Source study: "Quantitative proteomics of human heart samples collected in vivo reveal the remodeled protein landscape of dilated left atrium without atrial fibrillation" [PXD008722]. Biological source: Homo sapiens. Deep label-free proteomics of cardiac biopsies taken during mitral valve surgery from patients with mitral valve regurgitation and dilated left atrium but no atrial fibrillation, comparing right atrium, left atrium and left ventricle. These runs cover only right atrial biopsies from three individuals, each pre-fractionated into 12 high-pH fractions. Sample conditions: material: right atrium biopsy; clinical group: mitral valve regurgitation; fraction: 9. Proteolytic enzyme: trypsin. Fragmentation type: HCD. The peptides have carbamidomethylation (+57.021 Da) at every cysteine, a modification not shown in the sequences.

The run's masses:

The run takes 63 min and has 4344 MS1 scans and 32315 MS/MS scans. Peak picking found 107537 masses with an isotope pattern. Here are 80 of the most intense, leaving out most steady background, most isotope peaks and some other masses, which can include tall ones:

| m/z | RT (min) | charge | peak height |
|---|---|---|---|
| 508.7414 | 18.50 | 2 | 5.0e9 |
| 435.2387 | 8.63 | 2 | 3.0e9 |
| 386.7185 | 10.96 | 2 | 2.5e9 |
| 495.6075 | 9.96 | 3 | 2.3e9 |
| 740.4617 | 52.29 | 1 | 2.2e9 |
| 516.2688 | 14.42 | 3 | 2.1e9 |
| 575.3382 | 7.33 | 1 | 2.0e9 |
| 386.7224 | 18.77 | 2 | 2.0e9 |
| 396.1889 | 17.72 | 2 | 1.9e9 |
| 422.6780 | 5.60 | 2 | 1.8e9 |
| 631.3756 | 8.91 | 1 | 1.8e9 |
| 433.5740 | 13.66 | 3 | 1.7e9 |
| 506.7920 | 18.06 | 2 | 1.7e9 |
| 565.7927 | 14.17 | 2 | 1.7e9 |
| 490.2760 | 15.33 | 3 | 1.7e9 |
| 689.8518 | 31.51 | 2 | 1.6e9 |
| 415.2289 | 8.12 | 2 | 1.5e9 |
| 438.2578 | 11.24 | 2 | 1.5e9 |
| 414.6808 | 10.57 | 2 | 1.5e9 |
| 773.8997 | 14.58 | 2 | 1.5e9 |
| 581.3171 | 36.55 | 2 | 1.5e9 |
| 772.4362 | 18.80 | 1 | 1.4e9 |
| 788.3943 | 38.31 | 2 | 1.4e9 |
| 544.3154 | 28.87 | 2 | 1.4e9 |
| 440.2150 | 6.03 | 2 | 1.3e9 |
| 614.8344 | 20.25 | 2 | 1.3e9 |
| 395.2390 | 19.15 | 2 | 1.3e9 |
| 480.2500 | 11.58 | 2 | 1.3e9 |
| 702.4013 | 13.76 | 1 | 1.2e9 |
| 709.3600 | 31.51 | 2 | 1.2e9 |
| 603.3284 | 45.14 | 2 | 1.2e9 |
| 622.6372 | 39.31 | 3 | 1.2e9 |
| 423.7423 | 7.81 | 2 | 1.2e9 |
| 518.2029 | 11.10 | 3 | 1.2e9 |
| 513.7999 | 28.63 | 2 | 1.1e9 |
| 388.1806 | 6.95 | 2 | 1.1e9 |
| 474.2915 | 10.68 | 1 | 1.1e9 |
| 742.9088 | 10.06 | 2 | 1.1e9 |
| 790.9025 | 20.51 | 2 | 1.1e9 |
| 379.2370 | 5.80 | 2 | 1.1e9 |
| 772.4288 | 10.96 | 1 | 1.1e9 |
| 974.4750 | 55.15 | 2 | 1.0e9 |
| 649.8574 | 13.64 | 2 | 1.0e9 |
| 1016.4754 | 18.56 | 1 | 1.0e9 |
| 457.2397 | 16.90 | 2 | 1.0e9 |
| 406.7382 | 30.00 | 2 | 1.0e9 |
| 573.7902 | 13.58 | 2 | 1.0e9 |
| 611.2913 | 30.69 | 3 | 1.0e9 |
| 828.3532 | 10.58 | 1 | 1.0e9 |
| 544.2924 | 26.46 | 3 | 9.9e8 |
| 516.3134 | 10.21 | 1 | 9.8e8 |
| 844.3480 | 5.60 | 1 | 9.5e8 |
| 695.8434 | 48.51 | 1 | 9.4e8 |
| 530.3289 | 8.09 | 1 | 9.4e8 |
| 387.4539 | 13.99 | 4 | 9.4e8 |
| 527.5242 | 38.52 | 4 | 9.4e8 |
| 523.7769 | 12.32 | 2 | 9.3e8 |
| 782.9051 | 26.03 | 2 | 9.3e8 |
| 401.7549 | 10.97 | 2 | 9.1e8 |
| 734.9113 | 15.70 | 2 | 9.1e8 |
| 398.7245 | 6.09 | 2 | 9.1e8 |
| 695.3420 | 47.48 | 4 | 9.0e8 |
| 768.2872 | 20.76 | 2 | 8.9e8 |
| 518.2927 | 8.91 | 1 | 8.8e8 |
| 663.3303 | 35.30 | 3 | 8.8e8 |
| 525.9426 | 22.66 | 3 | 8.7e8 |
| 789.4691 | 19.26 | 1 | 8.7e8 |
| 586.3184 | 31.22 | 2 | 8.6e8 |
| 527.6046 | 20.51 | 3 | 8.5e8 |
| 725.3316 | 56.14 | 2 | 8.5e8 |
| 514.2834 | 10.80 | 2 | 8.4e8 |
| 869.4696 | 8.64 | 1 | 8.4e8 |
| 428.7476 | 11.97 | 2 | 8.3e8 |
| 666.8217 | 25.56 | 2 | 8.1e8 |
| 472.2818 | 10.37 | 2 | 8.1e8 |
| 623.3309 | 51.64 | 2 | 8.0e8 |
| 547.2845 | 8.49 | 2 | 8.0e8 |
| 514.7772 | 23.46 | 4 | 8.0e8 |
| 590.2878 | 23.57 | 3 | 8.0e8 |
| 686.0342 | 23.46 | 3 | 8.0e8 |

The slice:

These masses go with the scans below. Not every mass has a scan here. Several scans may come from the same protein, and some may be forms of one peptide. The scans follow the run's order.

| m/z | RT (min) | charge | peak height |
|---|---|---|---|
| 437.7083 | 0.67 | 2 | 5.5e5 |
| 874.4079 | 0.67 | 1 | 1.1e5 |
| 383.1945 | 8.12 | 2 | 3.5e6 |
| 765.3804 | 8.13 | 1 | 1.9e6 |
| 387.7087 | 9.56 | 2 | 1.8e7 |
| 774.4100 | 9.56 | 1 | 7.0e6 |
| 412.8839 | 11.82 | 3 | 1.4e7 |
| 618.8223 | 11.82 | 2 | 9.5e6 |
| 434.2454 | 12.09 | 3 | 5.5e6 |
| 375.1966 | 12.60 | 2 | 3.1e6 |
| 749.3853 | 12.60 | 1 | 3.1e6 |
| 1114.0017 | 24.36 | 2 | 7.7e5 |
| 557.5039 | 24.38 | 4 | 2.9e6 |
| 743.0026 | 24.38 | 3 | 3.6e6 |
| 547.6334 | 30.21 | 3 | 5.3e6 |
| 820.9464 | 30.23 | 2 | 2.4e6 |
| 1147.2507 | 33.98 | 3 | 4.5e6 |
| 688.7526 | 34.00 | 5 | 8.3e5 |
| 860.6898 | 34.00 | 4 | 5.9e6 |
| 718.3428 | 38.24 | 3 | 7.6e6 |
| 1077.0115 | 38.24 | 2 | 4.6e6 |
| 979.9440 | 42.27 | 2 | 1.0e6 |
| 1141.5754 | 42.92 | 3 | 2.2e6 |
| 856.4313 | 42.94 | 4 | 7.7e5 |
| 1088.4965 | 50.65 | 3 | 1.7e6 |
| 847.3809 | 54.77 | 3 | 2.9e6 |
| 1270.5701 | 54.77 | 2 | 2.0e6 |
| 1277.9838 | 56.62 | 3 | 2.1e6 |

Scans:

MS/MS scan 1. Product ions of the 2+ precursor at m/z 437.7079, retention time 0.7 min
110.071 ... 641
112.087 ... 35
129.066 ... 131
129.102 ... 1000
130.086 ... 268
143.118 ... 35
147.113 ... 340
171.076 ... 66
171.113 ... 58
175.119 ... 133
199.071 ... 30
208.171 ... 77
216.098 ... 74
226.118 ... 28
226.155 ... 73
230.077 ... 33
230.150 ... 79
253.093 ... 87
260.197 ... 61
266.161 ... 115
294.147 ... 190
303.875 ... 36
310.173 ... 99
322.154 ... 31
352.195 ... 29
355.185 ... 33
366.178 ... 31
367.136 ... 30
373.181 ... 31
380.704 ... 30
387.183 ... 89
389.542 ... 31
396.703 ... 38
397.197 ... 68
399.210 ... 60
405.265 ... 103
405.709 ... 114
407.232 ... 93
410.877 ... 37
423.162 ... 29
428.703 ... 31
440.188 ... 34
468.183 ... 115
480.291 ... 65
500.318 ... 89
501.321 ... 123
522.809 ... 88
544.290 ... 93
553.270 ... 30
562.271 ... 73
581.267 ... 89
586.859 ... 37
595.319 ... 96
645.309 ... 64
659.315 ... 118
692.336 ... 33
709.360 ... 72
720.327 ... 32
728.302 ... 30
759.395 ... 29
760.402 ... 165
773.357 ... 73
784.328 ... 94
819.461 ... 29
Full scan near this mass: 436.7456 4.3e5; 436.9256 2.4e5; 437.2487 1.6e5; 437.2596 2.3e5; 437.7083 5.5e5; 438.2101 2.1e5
Assigned peaks: 147.113 y(1) | 294.147 y(2) | 407.232 y(3) | 544.290 y(4) | 659.315 y(5) | 773.357 y(6) | 387.183 y(6) 2+ | 216.098 b(2) | 468.183 b(4) | 581.267 b(5) | 728.302 b(6) | 129.102 y(1)-H2O | 130.086 y(1)-NH3 | 230.150 y(2)-CH4SO | 480.291 y(4)-CH4SO | 595.319 y(5)-CH4SO | 709.360 y(6)-CH4SO | 355.185 y(6)-CH4SO 2+ | 199.071 b(2)-NH3 | 440.188 a(4) | 553.270 a(5) | 405.709 prec-CH4SO 2+ | 428.703 prec-H2O 2+ | 366.178 int. N[+0.9840]HI | 367.136 int. NN[+0.9840]H | 110.071 imm. H
Top candidate: TNN[+0.9840]HIM[+15.9949]K
Certainty: 99%

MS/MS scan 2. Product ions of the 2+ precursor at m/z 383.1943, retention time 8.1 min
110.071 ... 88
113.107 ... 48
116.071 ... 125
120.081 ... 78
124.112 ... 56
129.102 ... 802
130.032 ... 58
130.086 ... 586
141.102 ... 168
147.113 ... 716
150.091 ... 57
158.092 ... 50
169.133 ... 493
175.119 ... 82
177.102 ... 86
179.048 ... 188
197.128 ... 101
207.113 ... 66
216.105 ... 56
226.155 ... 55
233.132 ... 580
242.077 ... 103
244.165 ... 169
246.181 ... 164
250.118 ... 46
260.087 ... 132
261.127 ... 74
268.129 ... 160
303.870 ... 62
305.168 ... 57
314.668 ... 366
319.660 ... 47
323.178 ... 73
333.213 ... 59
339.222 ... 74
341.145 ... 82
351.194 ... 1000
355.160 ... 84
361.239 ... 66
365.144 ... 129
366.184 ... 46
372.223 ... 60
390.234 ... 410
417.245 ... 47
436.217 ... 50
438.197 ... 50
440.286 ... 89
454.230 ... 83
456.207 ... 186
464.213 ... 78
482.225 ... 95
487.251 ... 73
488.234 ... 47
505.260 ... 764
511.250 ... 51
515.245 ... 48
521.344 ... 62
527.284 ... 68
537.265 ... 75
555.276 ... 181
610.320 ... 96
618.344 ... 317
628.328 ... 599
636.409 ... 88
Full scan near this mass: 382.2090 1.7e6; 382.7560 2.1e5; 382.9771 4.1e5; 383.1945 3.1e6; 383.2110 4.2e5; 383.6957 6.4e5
Assigned peaks: 147.113 y(1) | 246.181 y(2) | 333.213 y(3) | 390.234 y(4) | 505.260 y(5) | 618.344 y(6) | 261.127 b(2) | 129.102 y(1)-H2O | 130.086 y(1)-NH3 | 372.223 y(4)-H2O | 487.251 y(5)-H2O | 488.234 y(5)-NH3 | 197.128 b(2)-CH4SO | 456.207 b(5)-CH4SO | 555.276 b(6)-CH4SO | 233.132 a(2) | 351.194 prec-CH4SO 2+ | 242.077 int. DGS-H2O | 260.087 int. DGS
Top candidate: M[+15.9949]LDGSVK
Certainty: 99%

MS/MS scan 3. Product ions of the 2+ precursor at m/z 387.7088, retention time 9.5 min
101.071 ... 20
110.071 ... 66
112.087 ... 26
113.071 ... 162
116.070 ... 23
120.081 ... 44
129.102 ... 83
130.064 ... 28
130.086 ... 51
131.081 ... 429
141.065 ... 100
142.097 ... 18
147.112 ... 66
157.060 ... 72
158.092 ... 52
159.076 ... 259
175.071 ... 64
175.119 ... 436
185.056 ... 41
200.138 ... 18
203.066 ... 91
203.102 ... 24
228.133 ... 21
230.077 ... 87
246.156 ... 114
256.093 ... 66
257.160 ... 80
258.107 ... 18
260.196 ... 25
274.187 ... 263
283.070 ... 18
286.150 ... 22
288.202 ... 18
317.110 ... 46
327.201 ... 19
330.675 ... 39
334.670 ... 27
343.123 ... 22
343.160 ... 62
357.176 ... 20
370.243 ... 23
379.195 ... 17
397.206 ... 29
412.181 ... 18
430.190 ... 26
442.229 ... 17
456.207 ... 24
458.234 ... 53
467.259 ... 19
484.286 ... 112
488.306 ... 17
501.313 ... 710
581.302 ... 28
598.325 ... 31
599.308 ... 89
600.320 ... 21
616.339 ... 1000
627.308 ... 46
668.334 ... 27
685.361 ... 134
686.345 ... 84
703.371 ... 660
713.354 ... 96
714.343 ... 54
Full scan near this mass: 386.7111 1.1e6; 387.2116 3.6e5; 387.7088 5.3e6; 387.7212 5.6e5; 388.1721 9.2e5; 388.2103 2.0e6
Assigned peaks: 175.119 y(1) | 274.187 y(2) | 501.313 y(4) | 616.339 y(5) | 703.371 y(6) | 159.076 b(2) | 158.092 y(1)-NH3 | 257.160 y(2)-NH3 | 370.243 y(3)-NH3 | 484.286 y(4)-NH3 | 598.325 y(5)-H2O | 599.308 y(5)-NH3 | 685.361 y(6)-H2O | 686.345 y(6)-NH3 | 141.065 b(2)-H2O | 256.093 b(3)-H2O | 131.081 a(2) | 379.195 prec-NH3 2+ | 175.071 int. SD-CO | 185.056 int. SD-H2O | 200.138 int. NL-CO | 203.066 int. SD | 228.133 int. NL | 230.077 int. DN | 317.110 int. SDN | 327.201 int. NLV | 343.160 int. DNL | 430.190 int. SDNL | 442.229 int. DNLV | 112.087 imm. R-NH3
Top candidate: ASDNLVR
Certainty: 98%

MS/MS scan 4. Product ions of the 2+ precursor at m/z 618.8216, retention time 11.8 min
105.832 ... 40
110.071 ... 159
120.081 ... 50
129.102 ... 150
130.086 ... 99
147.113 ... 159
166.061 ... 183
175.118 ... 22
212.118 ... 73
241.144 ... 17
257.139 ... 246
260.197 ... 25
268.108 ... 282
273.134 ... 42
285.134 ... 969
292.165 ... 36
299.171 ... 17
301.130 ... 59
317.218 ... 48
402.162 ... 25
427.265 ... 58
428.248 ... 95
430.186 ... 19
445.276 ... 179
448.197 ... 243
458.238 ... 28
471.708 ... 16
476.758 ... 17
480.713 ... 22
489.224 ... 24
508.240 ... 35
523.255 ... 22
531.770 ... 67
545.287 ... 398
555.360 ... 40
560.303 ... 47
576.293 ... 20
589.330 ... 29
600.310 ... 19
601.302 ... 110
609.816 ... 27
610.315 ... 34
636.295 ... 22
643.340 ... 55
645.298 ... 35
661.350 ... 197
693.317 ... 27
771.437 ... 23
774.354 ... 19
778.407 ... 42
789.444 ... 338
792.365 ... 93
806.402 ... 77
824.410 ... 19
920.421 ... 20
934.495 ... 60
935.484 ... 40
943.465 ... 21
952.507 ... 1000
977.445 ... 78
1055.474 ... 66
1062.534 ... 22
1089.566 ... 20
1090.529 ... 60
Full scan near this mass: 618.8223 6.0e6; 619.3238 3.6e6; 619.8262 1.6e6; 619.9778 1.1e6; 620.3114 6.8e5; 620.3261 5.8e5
Assigned peaks: 147.113 y(1) | 260.197 y(2) | 317.218 y(3) | 445.276 y(4) | 560.303 y(5) | 661.350 y(6) | 789.444 y(7) | 952.507 y(8) | 476.758 y(8) 2+ | 1089.566 y(9) | 545.287 y(9) 2+ | 285.134 b(2) | 448.197 b(3) | 576.293 b(4) | 792.365 b(6) | 920.421 b(7) | 977.445 b(8) | 489.224 b(8) 2+ | 1090.529 b(9) | 129.102 y(1)-H2O | 130.086 y(1)-NH3 | 427.265 y(4)-H2O | 428.248 y(4)-NH3 | 643.340 y(6)-H2O | 771.437 y(7)-H2O | 934.495 y(8)-H2O | 935.484 y(8)-NH3 | 430.186 b(3)-H2O | 774.354 b(6)-H2O | 480.713 b(8)-NH3 2+ | 257.139 a(2) | 1062.534 a(9) | 609.816 prec-H2O 2+ | 273.134 int. HY-CO | 292.165 int. YK | 299.171 int. QGI | 301.130 int. HY | 402.162 int. TDQG | 508.240 int. YKTD | 110.071 imm. H | 120.081 imm. F | 610.315 prec-H2O 2+ M+1
Top candidate: FHYKTDQGIK
Certainty: 99%

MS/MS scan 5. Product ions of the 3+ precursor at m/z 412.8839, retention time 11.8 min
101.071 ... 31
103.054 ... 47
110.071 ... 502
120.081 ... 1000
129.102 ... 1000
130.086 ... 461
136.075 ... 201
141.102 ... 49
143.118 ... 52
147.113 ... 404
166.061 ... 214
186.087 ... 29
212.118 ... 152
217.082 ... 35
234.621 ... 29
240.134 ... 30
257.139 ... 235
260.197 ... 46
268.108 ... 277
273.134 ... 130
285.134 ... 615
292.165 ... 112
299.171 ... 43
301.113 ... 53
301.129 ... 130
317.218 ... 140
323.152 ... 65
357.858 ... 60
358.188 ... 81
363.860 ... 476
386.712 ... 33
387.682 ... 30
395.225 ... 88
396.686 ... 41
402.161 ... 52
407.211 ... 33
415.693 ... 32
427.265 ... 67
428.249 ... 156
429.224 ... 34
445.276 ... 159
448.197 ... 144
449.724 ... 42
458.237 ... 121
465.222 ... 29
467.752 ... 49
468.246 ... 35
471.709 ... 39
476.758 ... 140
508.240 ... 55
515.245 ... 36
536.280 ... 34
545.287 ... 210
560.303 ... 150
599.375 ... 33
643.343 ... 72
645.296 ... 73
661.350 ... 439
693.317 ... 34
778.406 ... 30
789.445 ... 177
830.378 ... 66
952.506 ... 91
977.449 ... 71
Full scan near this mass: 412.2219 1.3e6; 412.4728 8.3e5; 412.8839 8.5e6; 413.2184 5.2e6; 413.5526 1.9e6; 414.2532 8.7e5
Same neutral mass as scan 4, at another charge and at about the same time. Recurring here: scan 4's y(3), y(4), y(5), y(6), y(7), y(8), y(8) 2+ and y(9) 2+.
Assigned peaks: 147.113 y(1) | 260.197 y(2) | 317.218 y(3) | 445.276 y(4) | 560.303 y(5) | 661.350 y(6) | 789.445 y(7) | 395.225 y(7) 2+ | 952.506 y(8) | 476.758 y(8) 2+ | 545.287 y(9) 2+ | 363.860 y(9) 3+ | 285.134 b(2) | 448.197 b(3) | 396.686 b(6) 2+ | 977.449 b(8) | 129.102 y(1)-H2O | 130.086 y(1)-NH3 | 427.265 y(4)-H2O | 428.249 y(4)-NH3 | 643.343 y(6)-H2O | 386.712 y(7)-NH3 2+ | 467.752 y(8)-H2O 2+ | 468.246 y(8)-NH3 2+ | 536.280 y(9)-H2O 2+ | 387.682 b(6)-H2O 2+ | 257.139 a(2) | 407.211 prec-NH3 3+ | 186.087 int. QG | 217.082 int. TD | 273.134 int. HY-CO | 292.165 int. YK | 299.171 int. QGI | 301.113 int. DQG | 301.129 int. HY | 402.161 int. TDQG | 429.224 int. HYK | 508.240 int. YKTD | 101.071 imm. Q | 110.071 imm. H | 120.081 imm. F | 136.075 imm. Y
Top candidate: FHYKTDQGIK
Certainty: 99%

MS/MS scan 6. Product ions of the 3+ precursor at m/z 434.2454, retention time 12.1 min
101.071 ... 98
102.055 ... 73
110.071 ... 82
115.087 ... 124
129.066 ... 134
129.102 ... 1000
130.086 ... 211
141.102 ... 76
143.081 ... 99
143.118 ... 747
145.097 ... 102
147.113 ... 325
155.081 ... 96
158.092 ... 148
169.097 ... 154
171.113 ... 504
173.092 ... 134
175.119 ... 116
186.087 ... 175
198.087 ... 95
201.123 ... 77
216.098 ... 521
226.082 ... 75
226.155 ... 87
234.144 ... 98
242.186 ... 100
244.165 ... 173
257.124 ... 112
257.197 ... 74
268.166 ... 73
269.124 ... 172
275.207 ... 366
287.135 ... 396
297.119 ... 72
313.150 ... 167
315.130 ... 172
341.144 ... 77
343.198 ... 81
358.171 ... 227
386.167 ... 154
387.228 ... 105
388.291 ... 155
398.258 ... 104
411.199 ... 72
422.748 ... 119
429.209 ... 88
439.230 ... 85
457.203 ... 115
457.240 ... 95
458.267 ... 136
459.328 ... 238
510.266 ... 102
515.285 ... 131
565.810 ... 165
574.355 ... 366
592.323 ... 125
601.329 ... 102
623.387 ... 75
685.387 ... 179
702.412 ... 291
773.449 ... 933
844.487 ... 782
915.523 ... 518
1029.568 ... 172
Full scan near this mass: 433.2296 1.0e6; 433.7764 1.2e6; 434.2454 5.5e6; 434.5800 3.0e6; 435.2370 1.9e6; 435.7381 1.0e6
Assigned peaks: 147.113 y(1) | 275.207 y(2) | 388.291 y(3) | 459.328 y(4) | 574.355 y(5) | 702.412 y(6) | 773.449 y(7) | 387.228 y(7) 2+ | 844.487 y(8) | 422.748 y(8) 2+ | 915.523 y(9) | 458.267 y(9) 2+ | 1029.568 y(10) | 515.285 y(10) 2+ | 565.810 y(11) 2+ | 601.329 y(12) 2+ | 171.113 b(2) | 457.240 b(5) | 129.102 y(1)-H2O | 130.086 y(1)-NH3 | 257.197 y(2)-H2O | 685.387 y(6)-NH3 | 343.198 y(6)-NH3 2+ | 592.323 y(12)-H2O 2+ | 439.230 b(5)-H2O | 510.266 b(6)-H2O | 143.118 a(2) | 244.165 a(3) | 115.087 int. AA-CO | 143.081 int. AA | 145.097 int. AT-CO | 155.081 int. AT-H2O | 158.092 int. NA-CO | 173.092 int. AT | 186.087 int. NA | 198.087 int. TN-H2O | 216.098 int. TN | 242.186 int. IK | 257.124 int. NAA | 269.124 int. ATN-H2O | 287.135 int. ATN | 315.130 int. AQN[+0.9840] | 358.171 int. ATNA | 386.167 int. AAQN[+0.9840] | 101.071 imm. Q
Top candidate: VATNAAAQN[+0.9840]AIKK
Certainty: 99%

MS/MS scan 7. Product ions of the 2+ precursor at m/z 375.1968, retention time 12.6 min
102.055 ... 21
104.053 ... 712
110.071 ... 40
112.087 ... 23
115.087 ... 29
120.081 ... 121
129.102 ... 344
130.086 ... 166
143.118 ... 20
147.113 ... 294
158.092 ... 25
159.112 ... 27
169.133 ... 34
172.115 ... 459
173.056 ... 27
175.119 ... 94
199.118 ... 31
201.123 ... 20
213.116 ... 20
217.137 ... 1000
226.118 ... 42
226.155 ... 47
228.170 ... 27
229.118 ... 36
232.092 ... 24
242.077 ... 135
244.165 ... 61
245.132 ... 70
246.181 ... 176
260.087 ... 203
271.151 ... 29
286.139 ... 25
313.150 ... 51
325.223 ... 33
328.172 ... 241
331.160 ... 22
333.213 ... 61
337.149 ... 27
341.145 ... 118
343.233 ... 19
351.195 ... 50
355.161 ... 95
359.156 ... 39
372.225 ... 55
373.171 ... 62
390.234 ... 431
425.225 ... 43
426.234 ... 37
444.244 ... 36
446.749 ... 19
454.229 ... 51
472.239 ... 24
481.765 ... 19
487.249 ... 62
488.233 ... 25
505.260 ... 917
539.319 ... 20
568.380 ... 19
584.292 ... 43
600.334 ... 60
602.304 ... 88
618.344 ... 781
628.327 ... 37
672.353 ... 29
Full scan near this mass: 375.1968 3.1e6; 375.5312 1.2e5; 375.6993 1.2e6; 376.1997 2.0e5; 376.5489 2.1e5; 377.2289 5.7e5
Compared with scan 2, this peptide measures about 16.00 Da lighter. Shared peaks include scan 2's y(1), y(2), y(3), y(4), y(5) and y(6). Shifted by that mass: that scan's b(2) to 245.132.
Assigned peaks: 147.113 y(1) | 246.181 y(2) | 333.213 y(3) | 390.234 y(4) | 505.260 y(5) | 618.344 y(6) | 245.132 b(2) | 129.102 y(1)-H2O | 130.086 y(1)-NH3 | 228.170 y(2)-H2O | 372.225 y(4)-H2O | 487.249 y(5)-H2O | 488.233 y(5)-NH3 | 600.334 y(6)-H2O | 217.137 a(2) | 173.056 int. DG | 201.123 int. LD-CO | 229.118 int. LD | 242.077 int. DGS-H2O | 260.087 int. DGS | 286.139 int. LDG | 359.156 int. DGSV | 373.171 int. LDGS | 104.053 imm. M
Top candidate: MLDGSVK
Certainty: 99%

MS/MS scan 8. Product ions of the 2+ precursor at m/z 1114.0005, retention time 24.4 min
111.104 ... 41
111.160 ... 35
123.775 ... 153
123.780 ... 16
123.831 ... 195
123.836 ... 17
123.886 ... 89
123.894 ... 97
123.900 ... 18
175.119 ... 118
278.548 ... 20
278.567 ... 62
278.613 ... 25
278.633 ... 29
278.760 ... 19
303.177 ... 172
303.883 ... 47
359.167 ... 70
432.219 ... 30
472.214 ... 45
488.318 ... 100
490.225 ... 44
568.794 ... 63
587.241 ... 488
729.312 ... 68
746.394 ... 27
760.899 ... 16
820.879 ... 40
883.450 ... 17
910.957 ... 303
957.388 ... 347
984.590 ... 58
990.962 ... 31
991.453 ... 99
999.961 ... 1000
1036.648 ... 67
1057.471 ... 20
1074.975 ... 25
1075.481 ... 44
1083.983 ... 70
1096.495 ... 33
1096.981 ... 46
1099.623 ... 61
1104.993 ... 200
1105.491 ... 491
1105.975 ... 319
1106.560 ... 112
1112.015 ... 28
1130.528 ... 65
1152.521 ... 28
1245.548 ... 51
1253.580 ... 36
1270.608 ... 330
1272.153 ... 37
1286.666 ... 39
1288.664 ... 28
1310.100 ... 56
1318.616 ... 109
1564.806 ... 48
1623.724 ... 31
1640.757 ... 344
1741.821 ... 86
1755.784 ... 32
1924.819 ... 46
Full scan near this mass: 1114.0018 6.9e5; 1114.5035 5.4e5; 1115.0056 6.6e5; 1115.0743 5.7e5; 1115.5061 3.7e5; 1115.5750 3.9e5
Assigned peaks: 175.119 y(1) | 303.177 y(2) | 432.219 y(3) | 746.394 y(5) | 883.450 y(6) | 1270.608 y(9) | 1640.757 y(13) | 820.879 y(13) 2+ | 1755.784 y(14) | 999.961 y(16) 2+ | 1057.471 y(17) 2+ | 472.214 b(4) | 587.241 b(5) | 957.388 b(9) | 1924.819 b(16) | 1253.580 y(9)-NH3 | 1623.724 y(13)-NH3 | 990.962 y(16)-H2O 2+ | 991.453 y(16)-NH3 2+ | 1104.993 prec-H2O 2+ | 1105.491 prec-NH3 2+ | 359.167 int. DSR
Top candidate: [+42.0106]-ADSRDPASDQMQHWKEQR
Certainty: 99%

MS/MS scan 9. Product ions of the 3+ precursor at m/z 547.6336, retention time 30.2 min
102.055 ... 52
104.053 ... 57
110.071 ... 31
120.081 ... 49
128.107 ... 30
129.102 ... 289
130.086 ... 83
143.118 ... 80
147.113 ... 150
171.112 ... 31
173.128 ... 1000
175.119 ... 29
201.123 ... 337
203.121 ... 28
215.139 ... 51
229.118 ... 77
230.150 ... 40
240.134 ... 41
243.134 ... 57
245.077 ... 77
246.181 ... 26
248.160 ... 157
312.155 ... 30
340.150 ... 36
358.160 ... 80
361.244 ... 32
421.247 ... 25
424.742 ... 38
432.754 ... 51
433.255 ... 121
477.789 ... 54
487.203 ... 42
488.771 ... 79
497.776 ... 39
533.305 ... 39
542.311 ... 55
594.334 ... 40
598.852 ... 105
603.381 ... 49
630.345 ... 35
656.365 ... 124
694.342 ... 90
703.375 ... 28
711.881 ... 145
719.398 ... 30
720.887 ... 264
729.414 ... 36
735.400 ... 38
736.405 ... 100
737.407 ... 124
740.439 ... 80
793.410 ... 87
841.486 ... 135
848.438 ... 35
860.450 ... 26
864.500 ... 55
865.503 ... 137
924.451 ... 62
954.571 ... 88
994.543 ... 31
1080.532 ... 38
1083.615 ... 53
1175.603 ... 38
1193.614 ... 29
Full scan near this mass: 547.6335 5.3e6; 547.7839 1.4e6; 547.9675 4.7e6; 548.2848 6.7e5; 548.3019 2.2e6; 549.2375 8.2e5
Assigned peaks: 147.113 y(1) | 248.160 y(2) | 361.244 y(3) | 603.381 y(5) | 740.439 y(6) | 841.486 y(7) | 421.247 y(7) 2+ | 954.571 y(8) | 477.789 y(8) 2+ | 1083.615 y(9) | 542.311 y(9) 2+ | 598.852 y(10) 2+ | 656.365 y(11) 2+ | 720.887 y(12) 2+ | 201.123 b(2) | 129.102 y(1)-H2O | 130.086 y(1)-NH3 | 230.150 y(2)-H2O | 533.305 y(9)-H2O 2+ | 711.881 y(12)-H2O 2+ | 312.155 b(3)-H2O | 173.128 a(2) | 215.139 int. LT | 229.118 int. DL | 243.134 int. LE | 245.077 int. ED | 340.150 int. LED-H2O | 358.160 int. LED | 487.203 int. EDLQ[+0.9840] | 102.055 imm. E | 110.071 imm. H
Top candidate: SLEDLQ[+0.9840]LTHNKITK
Certainty: 99%

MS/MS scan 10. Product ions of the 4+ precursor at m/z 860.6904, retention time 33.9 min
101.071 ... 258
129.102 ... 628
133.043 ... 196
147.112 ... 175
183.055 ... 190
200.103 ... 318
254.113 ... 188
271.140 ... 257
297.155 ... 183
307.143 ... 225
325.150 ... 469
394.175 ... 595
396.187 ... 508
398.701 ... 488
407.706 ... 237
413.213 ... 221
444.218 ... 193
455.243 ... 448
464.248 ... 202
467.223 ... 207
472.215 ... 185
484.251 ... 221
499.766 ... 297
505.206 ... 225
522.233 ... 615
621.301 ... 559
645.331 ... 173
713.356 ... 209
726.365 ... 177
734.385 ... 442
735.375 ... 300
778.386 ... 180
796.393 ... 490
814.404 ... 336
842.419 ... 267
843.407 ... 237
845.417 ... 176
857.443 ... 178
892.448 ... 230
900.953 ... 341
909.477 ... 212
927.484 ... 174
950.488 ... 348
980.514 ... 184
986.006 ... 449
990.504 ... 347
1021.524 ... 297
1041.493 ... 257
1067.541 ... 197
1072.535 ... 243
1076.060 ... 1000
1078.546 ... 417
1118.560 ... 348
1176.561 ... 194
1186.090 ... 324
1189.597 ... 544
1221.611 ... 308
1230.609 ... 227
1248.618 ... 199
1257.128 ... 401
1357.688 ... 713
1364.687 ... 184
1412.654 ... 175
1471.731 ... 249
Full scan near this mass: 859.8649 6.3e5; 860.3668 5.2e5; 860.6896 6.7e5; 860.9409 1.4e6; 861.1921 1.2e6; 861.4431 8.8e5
Assigned peaks: 147.112 y(1) | 307.143 y(2) | 394.175 y(3) | 522.233 y(4) | 621.301 y(5) | 734.385 y(6) | 990.504 y(8) | 1118.560 y(9) | 1189.597 y(10) | 1357.688 y(12) | 1471.731 y(13) | 857.443 y(15) 2+ | 900.953 y(16) 2+ | 950.488 y(17) 2+ | 986.006 y(18) 2+ | 1021.524 y(19) 2+ | 1078.546 y(20) 2+ | 1186.090 y(22) 2+ | 1221.611 y(23) 2+ | 1257.128 y(24) 2+ | 200.103 b(2) | 271.140 b(3) | 413.213 b(5) | 484.251 b(6) | 713.356 b(8) | 814.404 b(9) | 927.484 b(10) | 129.102 y(1)-H2O | 505.206 y(4)-NH3 | 845.417 y(7)-NH3 | 892.448 y(16)-NH3 2+ | 1248.618 y(24)-NH3 2+ | 254.113 b(3)-NH3 | 325.150 b(4)-NH3 | 396.187 b(5)-NH3 | 467.223 b(6)-NH3 | 796.393 b(9)-H2O | 909.477 b(10)-H2O | 980.514 b(11)-H2O | 101.071 a(1) | 444.218 int. SNKN | 133.043 imm. C(cam)
Top candidate: QAAAAATQTIAASQNAAVSNKNPAAQQQLVQSCK
Certainty: 99%

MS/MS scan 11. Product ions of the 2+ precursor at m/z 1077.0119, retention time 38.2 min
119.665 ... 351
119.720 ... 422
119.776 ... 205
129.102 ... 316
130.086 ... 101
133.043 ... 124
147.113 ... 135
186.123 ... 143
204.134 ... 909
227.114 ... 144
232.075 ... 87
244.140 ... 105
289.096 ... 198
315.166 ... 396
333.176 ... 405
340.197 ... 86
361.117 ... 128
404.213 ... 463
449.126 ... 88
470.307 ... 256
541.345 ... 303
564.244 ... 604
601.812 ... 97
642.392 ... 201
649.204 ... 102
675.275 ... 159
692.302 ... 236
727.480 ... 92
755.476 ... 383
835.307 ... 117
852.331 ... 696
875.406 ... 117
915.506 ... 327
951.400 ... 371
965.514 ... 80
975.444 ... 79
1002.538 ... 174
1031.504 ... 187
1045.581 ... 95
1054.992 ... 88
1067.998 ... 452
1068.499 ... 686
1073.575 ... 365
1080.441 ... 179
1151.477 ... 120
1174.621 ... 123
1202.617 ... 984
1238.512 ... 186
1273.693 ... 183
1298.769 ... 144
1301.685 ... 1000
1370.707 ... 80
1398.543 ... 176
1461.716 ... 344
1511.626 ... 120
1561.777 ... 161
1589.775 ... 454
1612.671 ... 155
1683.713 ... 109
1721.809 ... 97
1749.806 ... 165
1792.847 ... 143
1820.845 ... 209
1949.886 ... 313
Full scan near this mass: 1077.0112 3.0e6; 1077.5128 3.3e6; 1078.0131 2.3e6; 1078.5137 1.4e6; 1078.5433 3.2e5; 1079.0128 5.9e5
Assigned peaks: 147.113 y(1) | 204.134 y(2) | 333.176 y(3) | 404.213 y(4) | 564.244 y(5) | 692.302 y(6) | 852.331 y(7) | 951.400 y(8) | 1080.441 y(9) | 1151.477 y(10) | 1238.512 y(11) | 1398.543 y(12) | 1511.626 y(13) | 1612.671 y(14) | 1683.713 y(15) | 244.140 b(2) | 470.307 b(4) | 541.345 b(5) | 642.392 b(6) | 755.476 b(7) | 915.506 b(8) | 1002.538 b(9) | 1073.575 b(10) | 1202.617 b(11) | 601.812 b(11) 2+ | 1301.685 b(12) | 1461.716 b(13) | 1589.775 b(14) | 1749.806 b(15) | 875.406 b(15) 2+ | 1820.845 b(16) | 1949.886 b(17) | 975.444 b(17) 2+ | 129.102 y(1)-H2O | 130.086 y(1)-NH3 | 186.123 y(2)-H2O | 315.166 y(3)-H2O | 675.275 y(6)-NH3 | 835.307 y(7)-NH3 | 227.114 b(2)-NH3 | 340.197 b(3)-NH3 | 727.480 a(7) | 1045.581 a(10) | 1174.621 a(11) | 1273.693 a(12) | 1561.777 a(14) | 1721.809 a(15) | 1792.847 a(16) | 1067.998 prec-H2O 2+ | 1068.499 prec-NH3 2+ | 232.075 int. CA | 289.096 int. CQ | 361.117 int. CAE | 449.126 int. CQC | 133.043 imm. C(cam)
Top candidate: SRLLATLCSAEVCQCAEGK
Certainty: 99%

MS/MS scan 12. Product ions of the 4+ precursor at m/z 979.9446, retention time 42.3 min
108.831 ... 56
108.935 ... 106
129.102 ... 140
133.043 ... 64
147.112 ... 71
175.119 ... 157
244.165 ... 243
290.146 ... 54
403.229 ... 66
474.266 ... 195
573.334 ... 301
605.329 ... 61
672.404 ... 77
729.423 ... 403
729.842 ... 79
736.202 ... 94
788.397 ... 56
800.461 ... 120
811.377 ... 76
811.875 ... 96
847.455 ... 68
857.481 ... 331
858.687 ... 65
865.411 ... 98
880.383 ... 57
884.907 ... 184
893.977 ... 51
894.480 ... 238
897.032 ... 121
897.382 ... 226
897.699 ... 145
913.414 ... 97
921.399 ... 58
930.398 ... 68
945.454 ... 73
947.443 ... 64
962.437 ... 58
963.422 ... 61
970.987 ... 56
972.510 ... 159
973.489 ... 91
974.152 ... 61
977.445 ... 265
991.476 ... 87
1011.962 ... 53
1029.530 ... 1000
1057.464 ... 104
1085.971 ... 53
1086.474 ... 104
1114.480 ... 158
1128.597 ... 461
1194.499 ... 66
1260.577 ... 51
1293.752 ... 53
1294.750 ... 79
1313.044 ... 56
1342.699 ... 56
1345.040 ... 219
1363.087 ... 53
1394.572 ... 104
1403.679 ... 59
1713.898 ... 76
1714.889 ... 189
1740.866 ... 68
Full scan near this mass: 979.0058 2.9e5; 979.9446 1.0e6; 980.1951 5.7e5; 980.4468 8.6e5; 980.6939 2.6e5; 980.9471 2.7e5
Assigned peaks: 175.119 y(1) | 290.146 y(2) | 403.229 y(3) | 474.266 y(4) | 573.334 y(5) | 672.404 y(6) | 729.423 y(7) | 800.461 y(8) | 857.481 y(9) | 972.510 y(10) | 1029.530 y(11) | 1128.597 y(12) | 1342.699 y(14) | 991.476 b(8) | 729.842 b(13) 2+ | 811.377 b(14) 2+ | 884.907 b(15) 2+ | 913.414 b(16) 2+ | 977.445 b(17) 2+ | 1057.464 b(18) 2+ | 1085.971 b(19) 2+ | 1114.480 b(20) 2+ | 1194.499 b(21) 2+ | 858.687 b(23) 3+ | 1345.040 b(24) 2+ | 897.032 b(24) 3+ | 1394.572 b(25) 2+ | 605.329 y(13)-H2O 2+ | 133.043 imm. C(cam) | 811.875 b(14) 2+ M+1 | 1086.474 b(19) 2+ M+1
Top candidate: KLVHDM[+15.9949]NHPPSGEYFGQCGGCGEDVVGDGAGVVALDR isolated at M+1
Certainty: 95%

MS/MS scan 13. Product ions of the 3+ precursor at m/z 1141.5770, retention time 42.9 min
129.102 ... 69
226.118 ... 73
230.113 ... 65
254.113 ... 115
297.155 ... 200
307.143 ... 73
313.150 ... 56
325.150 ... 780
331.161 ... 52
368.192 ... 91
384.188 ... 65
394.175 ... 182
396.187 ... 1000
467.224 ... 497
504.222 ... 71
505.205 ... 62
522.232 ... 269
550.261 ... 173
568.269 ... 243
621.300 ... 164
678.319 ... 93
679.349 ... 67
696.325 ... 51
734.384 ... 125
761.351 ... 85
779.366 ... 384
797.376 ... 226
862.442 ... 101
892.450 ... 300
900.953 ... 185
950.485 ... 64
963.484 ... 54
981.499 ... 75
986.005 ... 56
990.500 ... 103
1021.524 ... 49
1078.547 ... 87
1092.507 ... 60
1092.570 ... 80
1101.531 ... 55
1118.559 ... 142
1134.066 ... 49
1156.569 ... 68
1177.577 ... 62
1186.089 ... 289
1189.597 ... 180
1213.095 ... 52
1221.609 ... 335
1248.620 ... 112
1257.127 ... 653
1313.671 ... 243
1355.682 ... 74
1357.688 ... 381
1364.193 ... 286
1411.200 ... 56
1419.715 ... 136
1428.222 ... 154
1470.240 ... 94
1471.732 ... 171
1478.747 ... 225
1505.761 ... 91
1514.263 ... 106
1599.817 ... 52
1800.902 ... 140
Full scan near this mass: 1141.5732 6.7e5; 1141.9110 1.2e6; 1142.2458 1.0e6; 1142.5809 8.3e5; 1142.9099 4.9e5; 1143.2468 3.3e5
Relative to scan 10, the neutral mass is about 17.02 Da lighter. Shared peaks include scan 10's y(16) 2+, y(17) 2+, y(18) 2+, y(19) 2+, y(20) 2+, y(22) 2+, y(23) 2+ and y(24) 2+. Moved by the same mass: that scan's b(3) to 254.113, b(5) to 396.187, b(6) to 467.224, b(8) to 696.325, b(9) to 797.376.
Assigned peaks: 307.143 y(2) | 394.175 y(3) | 522.232 y(4) | 621.300 y(5) | 734.384 y(6) | 862.442 y(7) | 990.500 y(8) | 1118.559 y(9) | 1189.597 y(10) | 1357.688 y(12) | 679.349 y(12) 2+ | 1471.732 y(13) | 1599.817 y(14) | 1800.902 y(16) | 900.953 y(16) 2+ | 950.485 y(17) 2+ | 986.005 y(18) 2+ | 1021.524 y(19) 2+ | 1078.547 y(20) 2+ | 1186.089 y(22) 2+ | 1221.609 y(23) 2+ | 1257.127 y(24) 2+ | 1313.671 y(25) 2+ | 1364.193 y(26) 2+ | 1428.222 y(27) 2+ | 1478.747 y(28) 2+ | 1514.263 y(29) 2+ | 254.113 b(3) | 325.150 b(4) | 396.187 b(5) | 467.224 b(6) | 568.269 b(7) | 696.325 b(8) | 797.376 b(9) | 981.499 b(11) | 129.102 y(1)-H2O | 504.222 y(4)-H2O | 505.205 y(4)-NH3 | 1101.531 y(9)-NH3 | 1134.066 y(21)-NH3 2+ | 1177.577 y(22)-NH3 2+ | 1213.095 y(23)-NH3 2+ | 1248.620 y(24)-NH3 2+ | 1355.682 y(26)-NH3 2+ | 1419.715 y(27)-NH3 2+ | 1470.240 y(28)-NH3 2+ | 550.261 b(7)-H2O | 678.319 b(8)-H2O | 779.366 b(9)-H2O | 892.450 b(10)-H2O | 963.484 b(11)-H2O | 226.118 a(3) | 297.155 a(4) | 368.192 a(5) | 230.113 int. TQ | 313.150 int. TQT-H2O | 331.161 int. TQT
Top candidate: [-17.0265]-QAAAAATQTIAASQNAAVSNKNPAAQQQLVQSCK
Certainty: 99%

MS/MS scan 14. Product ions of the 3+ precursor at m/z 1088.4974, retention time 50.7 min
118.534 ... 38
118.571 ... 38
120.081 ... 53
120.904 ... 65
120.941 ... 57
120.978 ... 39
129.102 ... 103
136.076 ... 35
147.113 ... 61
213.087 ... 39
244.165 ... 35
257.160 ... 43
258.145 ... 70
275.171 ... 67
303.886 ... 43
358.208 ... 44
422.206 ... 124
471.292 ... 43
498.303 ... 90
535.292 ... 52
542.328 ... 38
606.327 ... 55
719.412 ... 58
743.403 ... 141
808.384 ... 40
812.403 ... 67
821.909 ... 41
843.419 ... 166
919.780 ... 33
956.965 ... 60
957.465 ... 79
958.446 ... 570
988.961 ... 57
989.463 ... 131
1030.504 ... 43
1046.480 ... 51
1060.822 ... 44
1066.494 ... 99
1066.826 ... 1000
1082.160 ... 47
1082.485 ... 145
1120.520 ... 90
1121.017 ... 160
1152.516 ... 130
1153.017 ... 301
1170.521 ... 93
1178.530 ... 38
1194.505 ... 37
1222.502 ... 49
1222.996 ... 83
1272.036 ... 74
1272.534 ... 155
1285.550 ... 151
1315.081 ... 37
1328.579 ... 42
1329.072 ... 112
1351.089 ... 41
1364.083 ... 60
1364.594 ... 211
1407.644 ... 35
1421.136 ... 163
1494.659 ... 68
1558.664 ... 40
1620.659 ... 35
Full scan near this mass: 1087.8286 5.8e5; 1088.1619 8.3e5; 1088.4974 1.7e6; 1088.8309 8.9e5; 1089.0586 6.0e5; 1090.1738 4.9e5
Assigned peaks: 147.113 y(1) | 275.171 y(2) | 422.206 y(3) | 535.292 y(4) | 606.327 y(5) | 719.412 y(6) | 988.961 y(17) 2+ | 1046.480 y(18) 2+ | 1152.516 y(20) 2+ | 498.303 b(4) | 843.419 b(7) | 958.446 b(8) | 1170.521 b(10) | 1285.550 b(11) | 1620.659 b(14) | 1222.502 b(21) 2+ | 1272.036 b(22) 2+ | 1328.579 b(23) 2+ | 1364.083 b(24) 2+ | 129.102 y(1)-H2O | 257.160 y(2)-H2O | 258.145 y(2)-NH3 | 358.208 y(3)-CH4SO | 471.292 y(4)-CH4SO | 542.328 y(5)-CH4SO | 812.403 y(14)-H2O 2+ | 956.965 y(17)-CH4SO 2+ | 1120.520 y(20)-CH4SO 2+ | 1066.494 prec-CH4SO 3+ | 1082.160 prec-NH3 3+ | 120.081 imm. F | 136.076 imm. Y | 957.465 y(17)-CH4SO 2+ M+1 | 989.463 y(17) 2+ M+1 | 1066.826 prec-CH4SO 3+ M+1 | 1121.017 y(20)-CH4SO 2+ M+1 | 1153.017 y(20) 2+ M+1 | 1222.996 b(21) 2+ M+1 | 1272.534 b(22) 2+ M+1 | 1329.072 b(23) 2+ M+1 | 1364.594 b(24) 2+ M+1
Top candidate: IRLDETDDPDDYGDRESGCSFVLALM[+15.9949]QK isolated at M+2
Certainty: 90%

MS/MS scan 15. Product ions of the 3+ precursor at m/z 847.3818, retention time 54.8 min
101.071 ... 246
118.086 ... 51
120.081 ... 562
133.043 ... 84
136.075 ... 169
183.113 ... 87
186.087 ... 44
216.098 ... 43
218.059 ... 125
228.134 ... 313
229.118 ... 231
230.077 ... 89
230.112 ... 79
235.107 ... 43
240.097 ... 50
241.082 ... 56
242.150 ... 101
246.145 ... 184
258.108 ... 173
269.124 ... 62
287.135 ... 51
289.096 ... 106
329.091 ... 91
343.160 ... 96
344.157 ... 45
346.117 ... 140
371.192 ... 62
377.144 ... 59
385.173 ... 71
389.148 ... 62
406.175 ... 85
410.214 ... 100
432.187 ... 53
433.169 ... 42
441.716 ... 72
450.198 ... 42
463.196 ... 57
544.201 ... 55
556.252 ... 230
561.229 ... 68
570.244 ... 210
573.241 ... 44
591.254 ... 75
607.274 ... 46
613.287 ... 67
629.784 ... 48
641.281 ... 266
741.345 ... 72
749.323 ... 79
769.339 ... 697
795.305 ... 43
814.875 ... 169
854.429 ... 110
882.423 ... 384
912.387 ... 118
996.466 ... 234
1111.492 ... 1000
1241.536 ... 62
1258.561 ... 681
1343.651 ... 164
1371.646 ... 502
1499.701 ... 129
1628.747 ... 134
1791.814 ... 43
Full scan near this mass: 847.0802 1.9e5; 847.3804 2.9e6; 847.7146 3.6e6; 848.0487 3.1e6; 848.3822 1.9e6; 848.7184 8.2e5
Assigned peaks: 118.086 y(1) | 246.145 y(2) | 406.175 y(3) | 463.196 y(4) | 591.254 y(5) | 749.323 y(7) | 912.387 y(8) | 410.214 b(4) | 570.244 b(5) | 641.281 b(6) | 769.339 b(7) | 385.173 b(7) 2+ | 882.423 b(8) | 441.716 b(8) 2+ | 996.466 b(9) | 1111.492 b(10) | 556.252 b(10) 2+ | 1258.561 b(11) | 629.784 b(11) 2+ | 1371.646 b(12) | 1499.701 b(13) | 1628.747 b(14) | 814.875 b(14) 2+ | 1791.814 b(15) | 228.134 y(2)-H2O | 229.118 y(2)-NH3 | 389.148 y(3)-NH3 | 1241.536 b(11)-NH3 | 741.345 b(13)-H2O 2+ | 613.287 a(6) | 854.429 a(8) | 1343.651 a(12) | 186.087 int. QG | 218.059 int. GC | 230.077 int. ND | 230.112 int. TQ | 240.097 int. QE-H2O | 242.150 int. QL | 258.108 int. QE | 269.124 int. GTQ-H2O | 287.135 int. GTQ | 289.096 int. CQ | 343.160 int. LND | 344.157 int. GTQG | 346.117 int. QGC | 371.192 int. LQE | 377.144 int. NDF | 450.198 int. YGTQ | 101.071 imm. Q | 120.081 imm. F | 133.043 imm. C(cam) | 136.075 imm. Y
Top candidate: [-17.0265]-QRAACAQLNDFLQEYGTQGCQV
Certainty: 99%

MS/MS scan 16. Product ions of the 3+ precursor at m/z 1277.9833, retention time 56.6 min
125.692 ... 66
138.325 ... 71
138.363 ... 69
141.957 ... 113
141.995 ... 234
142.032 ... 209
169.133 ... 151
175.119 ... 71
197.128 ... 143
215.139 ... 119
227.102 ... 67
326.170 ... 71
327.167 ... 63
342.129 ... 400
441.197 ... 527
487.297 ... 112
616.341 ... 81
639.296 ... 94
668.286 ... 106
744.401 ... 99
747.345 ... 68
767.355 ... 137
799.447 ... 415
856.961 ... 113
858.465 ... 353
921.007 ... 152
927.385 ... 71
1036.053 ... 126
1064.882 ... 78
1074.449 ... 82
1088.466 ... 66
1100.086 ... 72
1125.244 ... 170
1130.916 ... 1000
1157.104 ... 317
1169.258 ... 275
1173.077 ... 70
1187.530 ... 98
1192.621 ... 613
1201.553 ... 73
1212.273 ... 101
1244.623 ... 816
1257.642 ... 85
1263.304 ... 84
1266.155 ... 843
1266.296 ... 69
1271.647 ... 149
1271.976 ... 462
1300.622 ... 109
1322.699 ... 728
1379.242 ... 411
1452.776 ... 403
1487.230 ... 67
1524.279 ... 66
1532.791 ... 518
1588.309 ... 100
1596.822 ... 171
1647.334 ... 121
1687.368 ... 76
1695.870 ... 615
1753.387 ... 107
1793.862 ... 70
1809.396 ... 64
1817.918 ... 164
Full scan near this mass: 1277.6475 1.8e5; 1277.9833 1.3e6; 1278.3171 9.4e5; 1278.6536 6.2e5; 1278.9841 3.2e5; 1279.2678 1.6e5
Assigned peaks: 175.119 y(1) | 487.297 y(4) | 616.341 y(5) | 858.465 y(7) | 799.447 y(13) 2+ | 856.961 y(14) 2+ | 921.007 y(15) 2+ | 1036.053 y(17) 2+ | 1100.086 y(18) 2+ | 1157.104 y(19) 2+ | 1192.621 y(20) 2+ | 1266.155 y(21) 2+ | 1322.699 y(22) 2+ | 1379.242 y(23) 2+ | 1452.776 y(24) 2+ | 1532.791 y(25) 2+ | 1596.822 y(26) 2+ | 1647.334 y(27) 2+ | 1695.870 y(28) 2+ | 1753.387 y(29) 2+ | 1169.258 y(29) 3+ | 1817.918 y(30) 2+ | 1212.273 y(30) 3+ | 1244.623 y(31) 3+ | 197.128 b(2) | 326.170 b(3) | 441.197 b(4) | 639.296 b(6) | 767.355 b(7) | 927.385 b(8) | 1074.449 b(9) | 1187.530 b(10) | 1300.622 b(11) | 1487.230 b(25) 2+ | 1257.642 y(21)-NH3 2+ | 1524.279 y(25)-NH3 2+ | 1588.309 y(26)-NH3 2+ | 1687.368 y(28)-NH3 2+ | 1809.396 y(30)-NH3 2+ | 169.133 a(2) | 1271.647 prec-H2O 3+ | 1271.976 prec-NH3 3+ | 227.102 int. PE | 327.167 int. PTQ | 342.129 int. PED | 668.286 int. PEDPTQ | 747.345 int. PTQCFL
Top candidate: VPEDPTQCFLLFANQTEKDIILREDLEELQAR isolated at M+1
Certainty: 99%

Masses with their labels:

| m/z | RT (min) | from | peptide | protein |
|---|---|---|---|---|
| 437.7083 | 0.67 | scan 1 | TNN[+0.9840]HIM[+15.9949]K | SERPIND1 |
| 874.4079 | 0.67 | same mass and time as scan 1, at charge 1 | TNN[+0.9840]HIM[+15.9949]K | SERPIND1 |
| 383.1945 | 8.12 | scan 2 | M[+15.9949]LDGSVK | TLN2 |
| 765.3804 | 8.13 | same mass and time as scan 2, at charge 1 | M[+15.9949]LDGSVK | TLN2 |
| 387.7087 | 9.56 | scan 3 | ASDNLVR | TLN2 |
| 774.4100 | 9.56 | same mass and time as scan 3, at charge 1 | ASDNLVR | TLN2 |
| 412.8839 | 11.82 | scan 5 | FHYKTDQGIK | CAT |
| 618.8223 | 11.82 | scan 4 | FHYKTDQGIK | CAT |
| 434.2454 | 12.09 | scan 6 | VATNAAAQN[+0.9840]AIKK | TLN2 |
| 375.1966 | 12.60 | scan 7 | MLDGSVK | TLN2 |
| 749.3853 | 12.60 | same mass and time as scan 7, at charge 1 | MLDGSVK | TLN2 |
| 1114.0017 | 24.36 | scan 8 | [+42.0106]-ADSRDPASDQMQHWKEQR | CAT |
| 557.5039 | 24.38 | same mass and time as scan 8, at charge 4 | [+42.0106]-ADSRDPASDQMQHWKEQR | CAT |
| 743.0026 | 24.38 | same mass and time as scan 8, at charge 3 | [+42.0106]-ADSRDPASDQMQHWKEQR | CAT |
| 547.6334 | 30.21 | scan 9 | SLEDLQ[+0.9840]LTHNKITK | LUM |
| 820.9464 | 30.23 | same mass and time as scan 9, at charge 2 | SLEDLQ[+0.9840]LTHNKITK | LUM |
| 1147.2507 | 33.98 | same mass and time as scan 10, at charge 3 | QAAAAATQTIAASQNAAVSNKNPAAQQQLVQSCK | TLN2 |
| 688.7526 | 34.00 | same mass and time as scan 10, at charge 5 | QAAAAATQTIAASQNAAVSNKNPAAQQQLVQSCK | TLN2 |
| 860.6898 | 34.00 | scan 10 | QAAAAATQTIAASQNAAVSNKNPAAQQQLVQSCK | TLN2 |
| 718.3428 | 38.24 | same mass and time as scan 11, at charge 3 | SRLLATLCSAEVCQCAEGK | C4A (or a close relative) |
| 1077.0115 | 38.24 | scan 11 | SRLLATLCSAEVCQCAEGK | C4A (or a close relative) |
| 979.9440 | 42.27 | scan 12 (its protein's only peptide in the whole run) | KLVHDM[+15.9949]NHPPSGEYFGQCGGCGEDVVGDGAGVVALDR isolated at M+1 | TRIP6 (rests on one peptide) |
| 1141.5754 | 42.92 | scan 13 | [-17.0265]-QAAAAATQTIAASQNAAVSNKNPAAQQQLVQSCK | TLN2 |
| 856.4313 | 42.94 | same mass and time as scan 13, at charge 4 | [-17.0265]-QAAAAATQTIAASQNAAVSNKNPAAQQQLVQSCK | TLN2 |
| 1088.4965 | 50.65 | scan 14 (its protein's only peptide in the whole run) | IRLDETDDPDDYGDRESGCSFVLALM[+15.9949]QK isolated at M+2 | CAPN1 (rests on one peptide) |
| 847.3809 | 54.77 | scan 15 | [-17.0265]-QRAACAQLNDFLQEYGTQGCQV | C4A (or a close relative) |
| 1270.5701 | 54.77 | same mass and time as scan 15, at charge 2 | [-17.0265]-QRAACAQLNDFLQEYGTQGCQV | C4A (or a close relative) |
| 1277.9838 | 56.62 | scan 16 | VPEDPTQCFLLFANQTEKDIILREDLEELQAR isolated at M+1 | CYB5R1 |

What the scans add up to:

- Scans 2, 3, 6, 7, 10 and 13: 4 peptides of Talin-2 (TLN2, Q9Y4G6). These scans cover residues 94-100, 902-914, 926-959 and 2467-2473 of its 2542 residues.
- Scans 4, 5 and 8: 2 peptides of Catalase (CAT, P04040). These scans cover residues 2-19 and 234-243 of its 527 residues.
- Scans 11 and 15: 2 peptides of Complement C4-A (C4A, P0C0L4). These scans cover residues 1576-1594 and 1723-1744 of its 1744 residues. Each could also come from a close relative.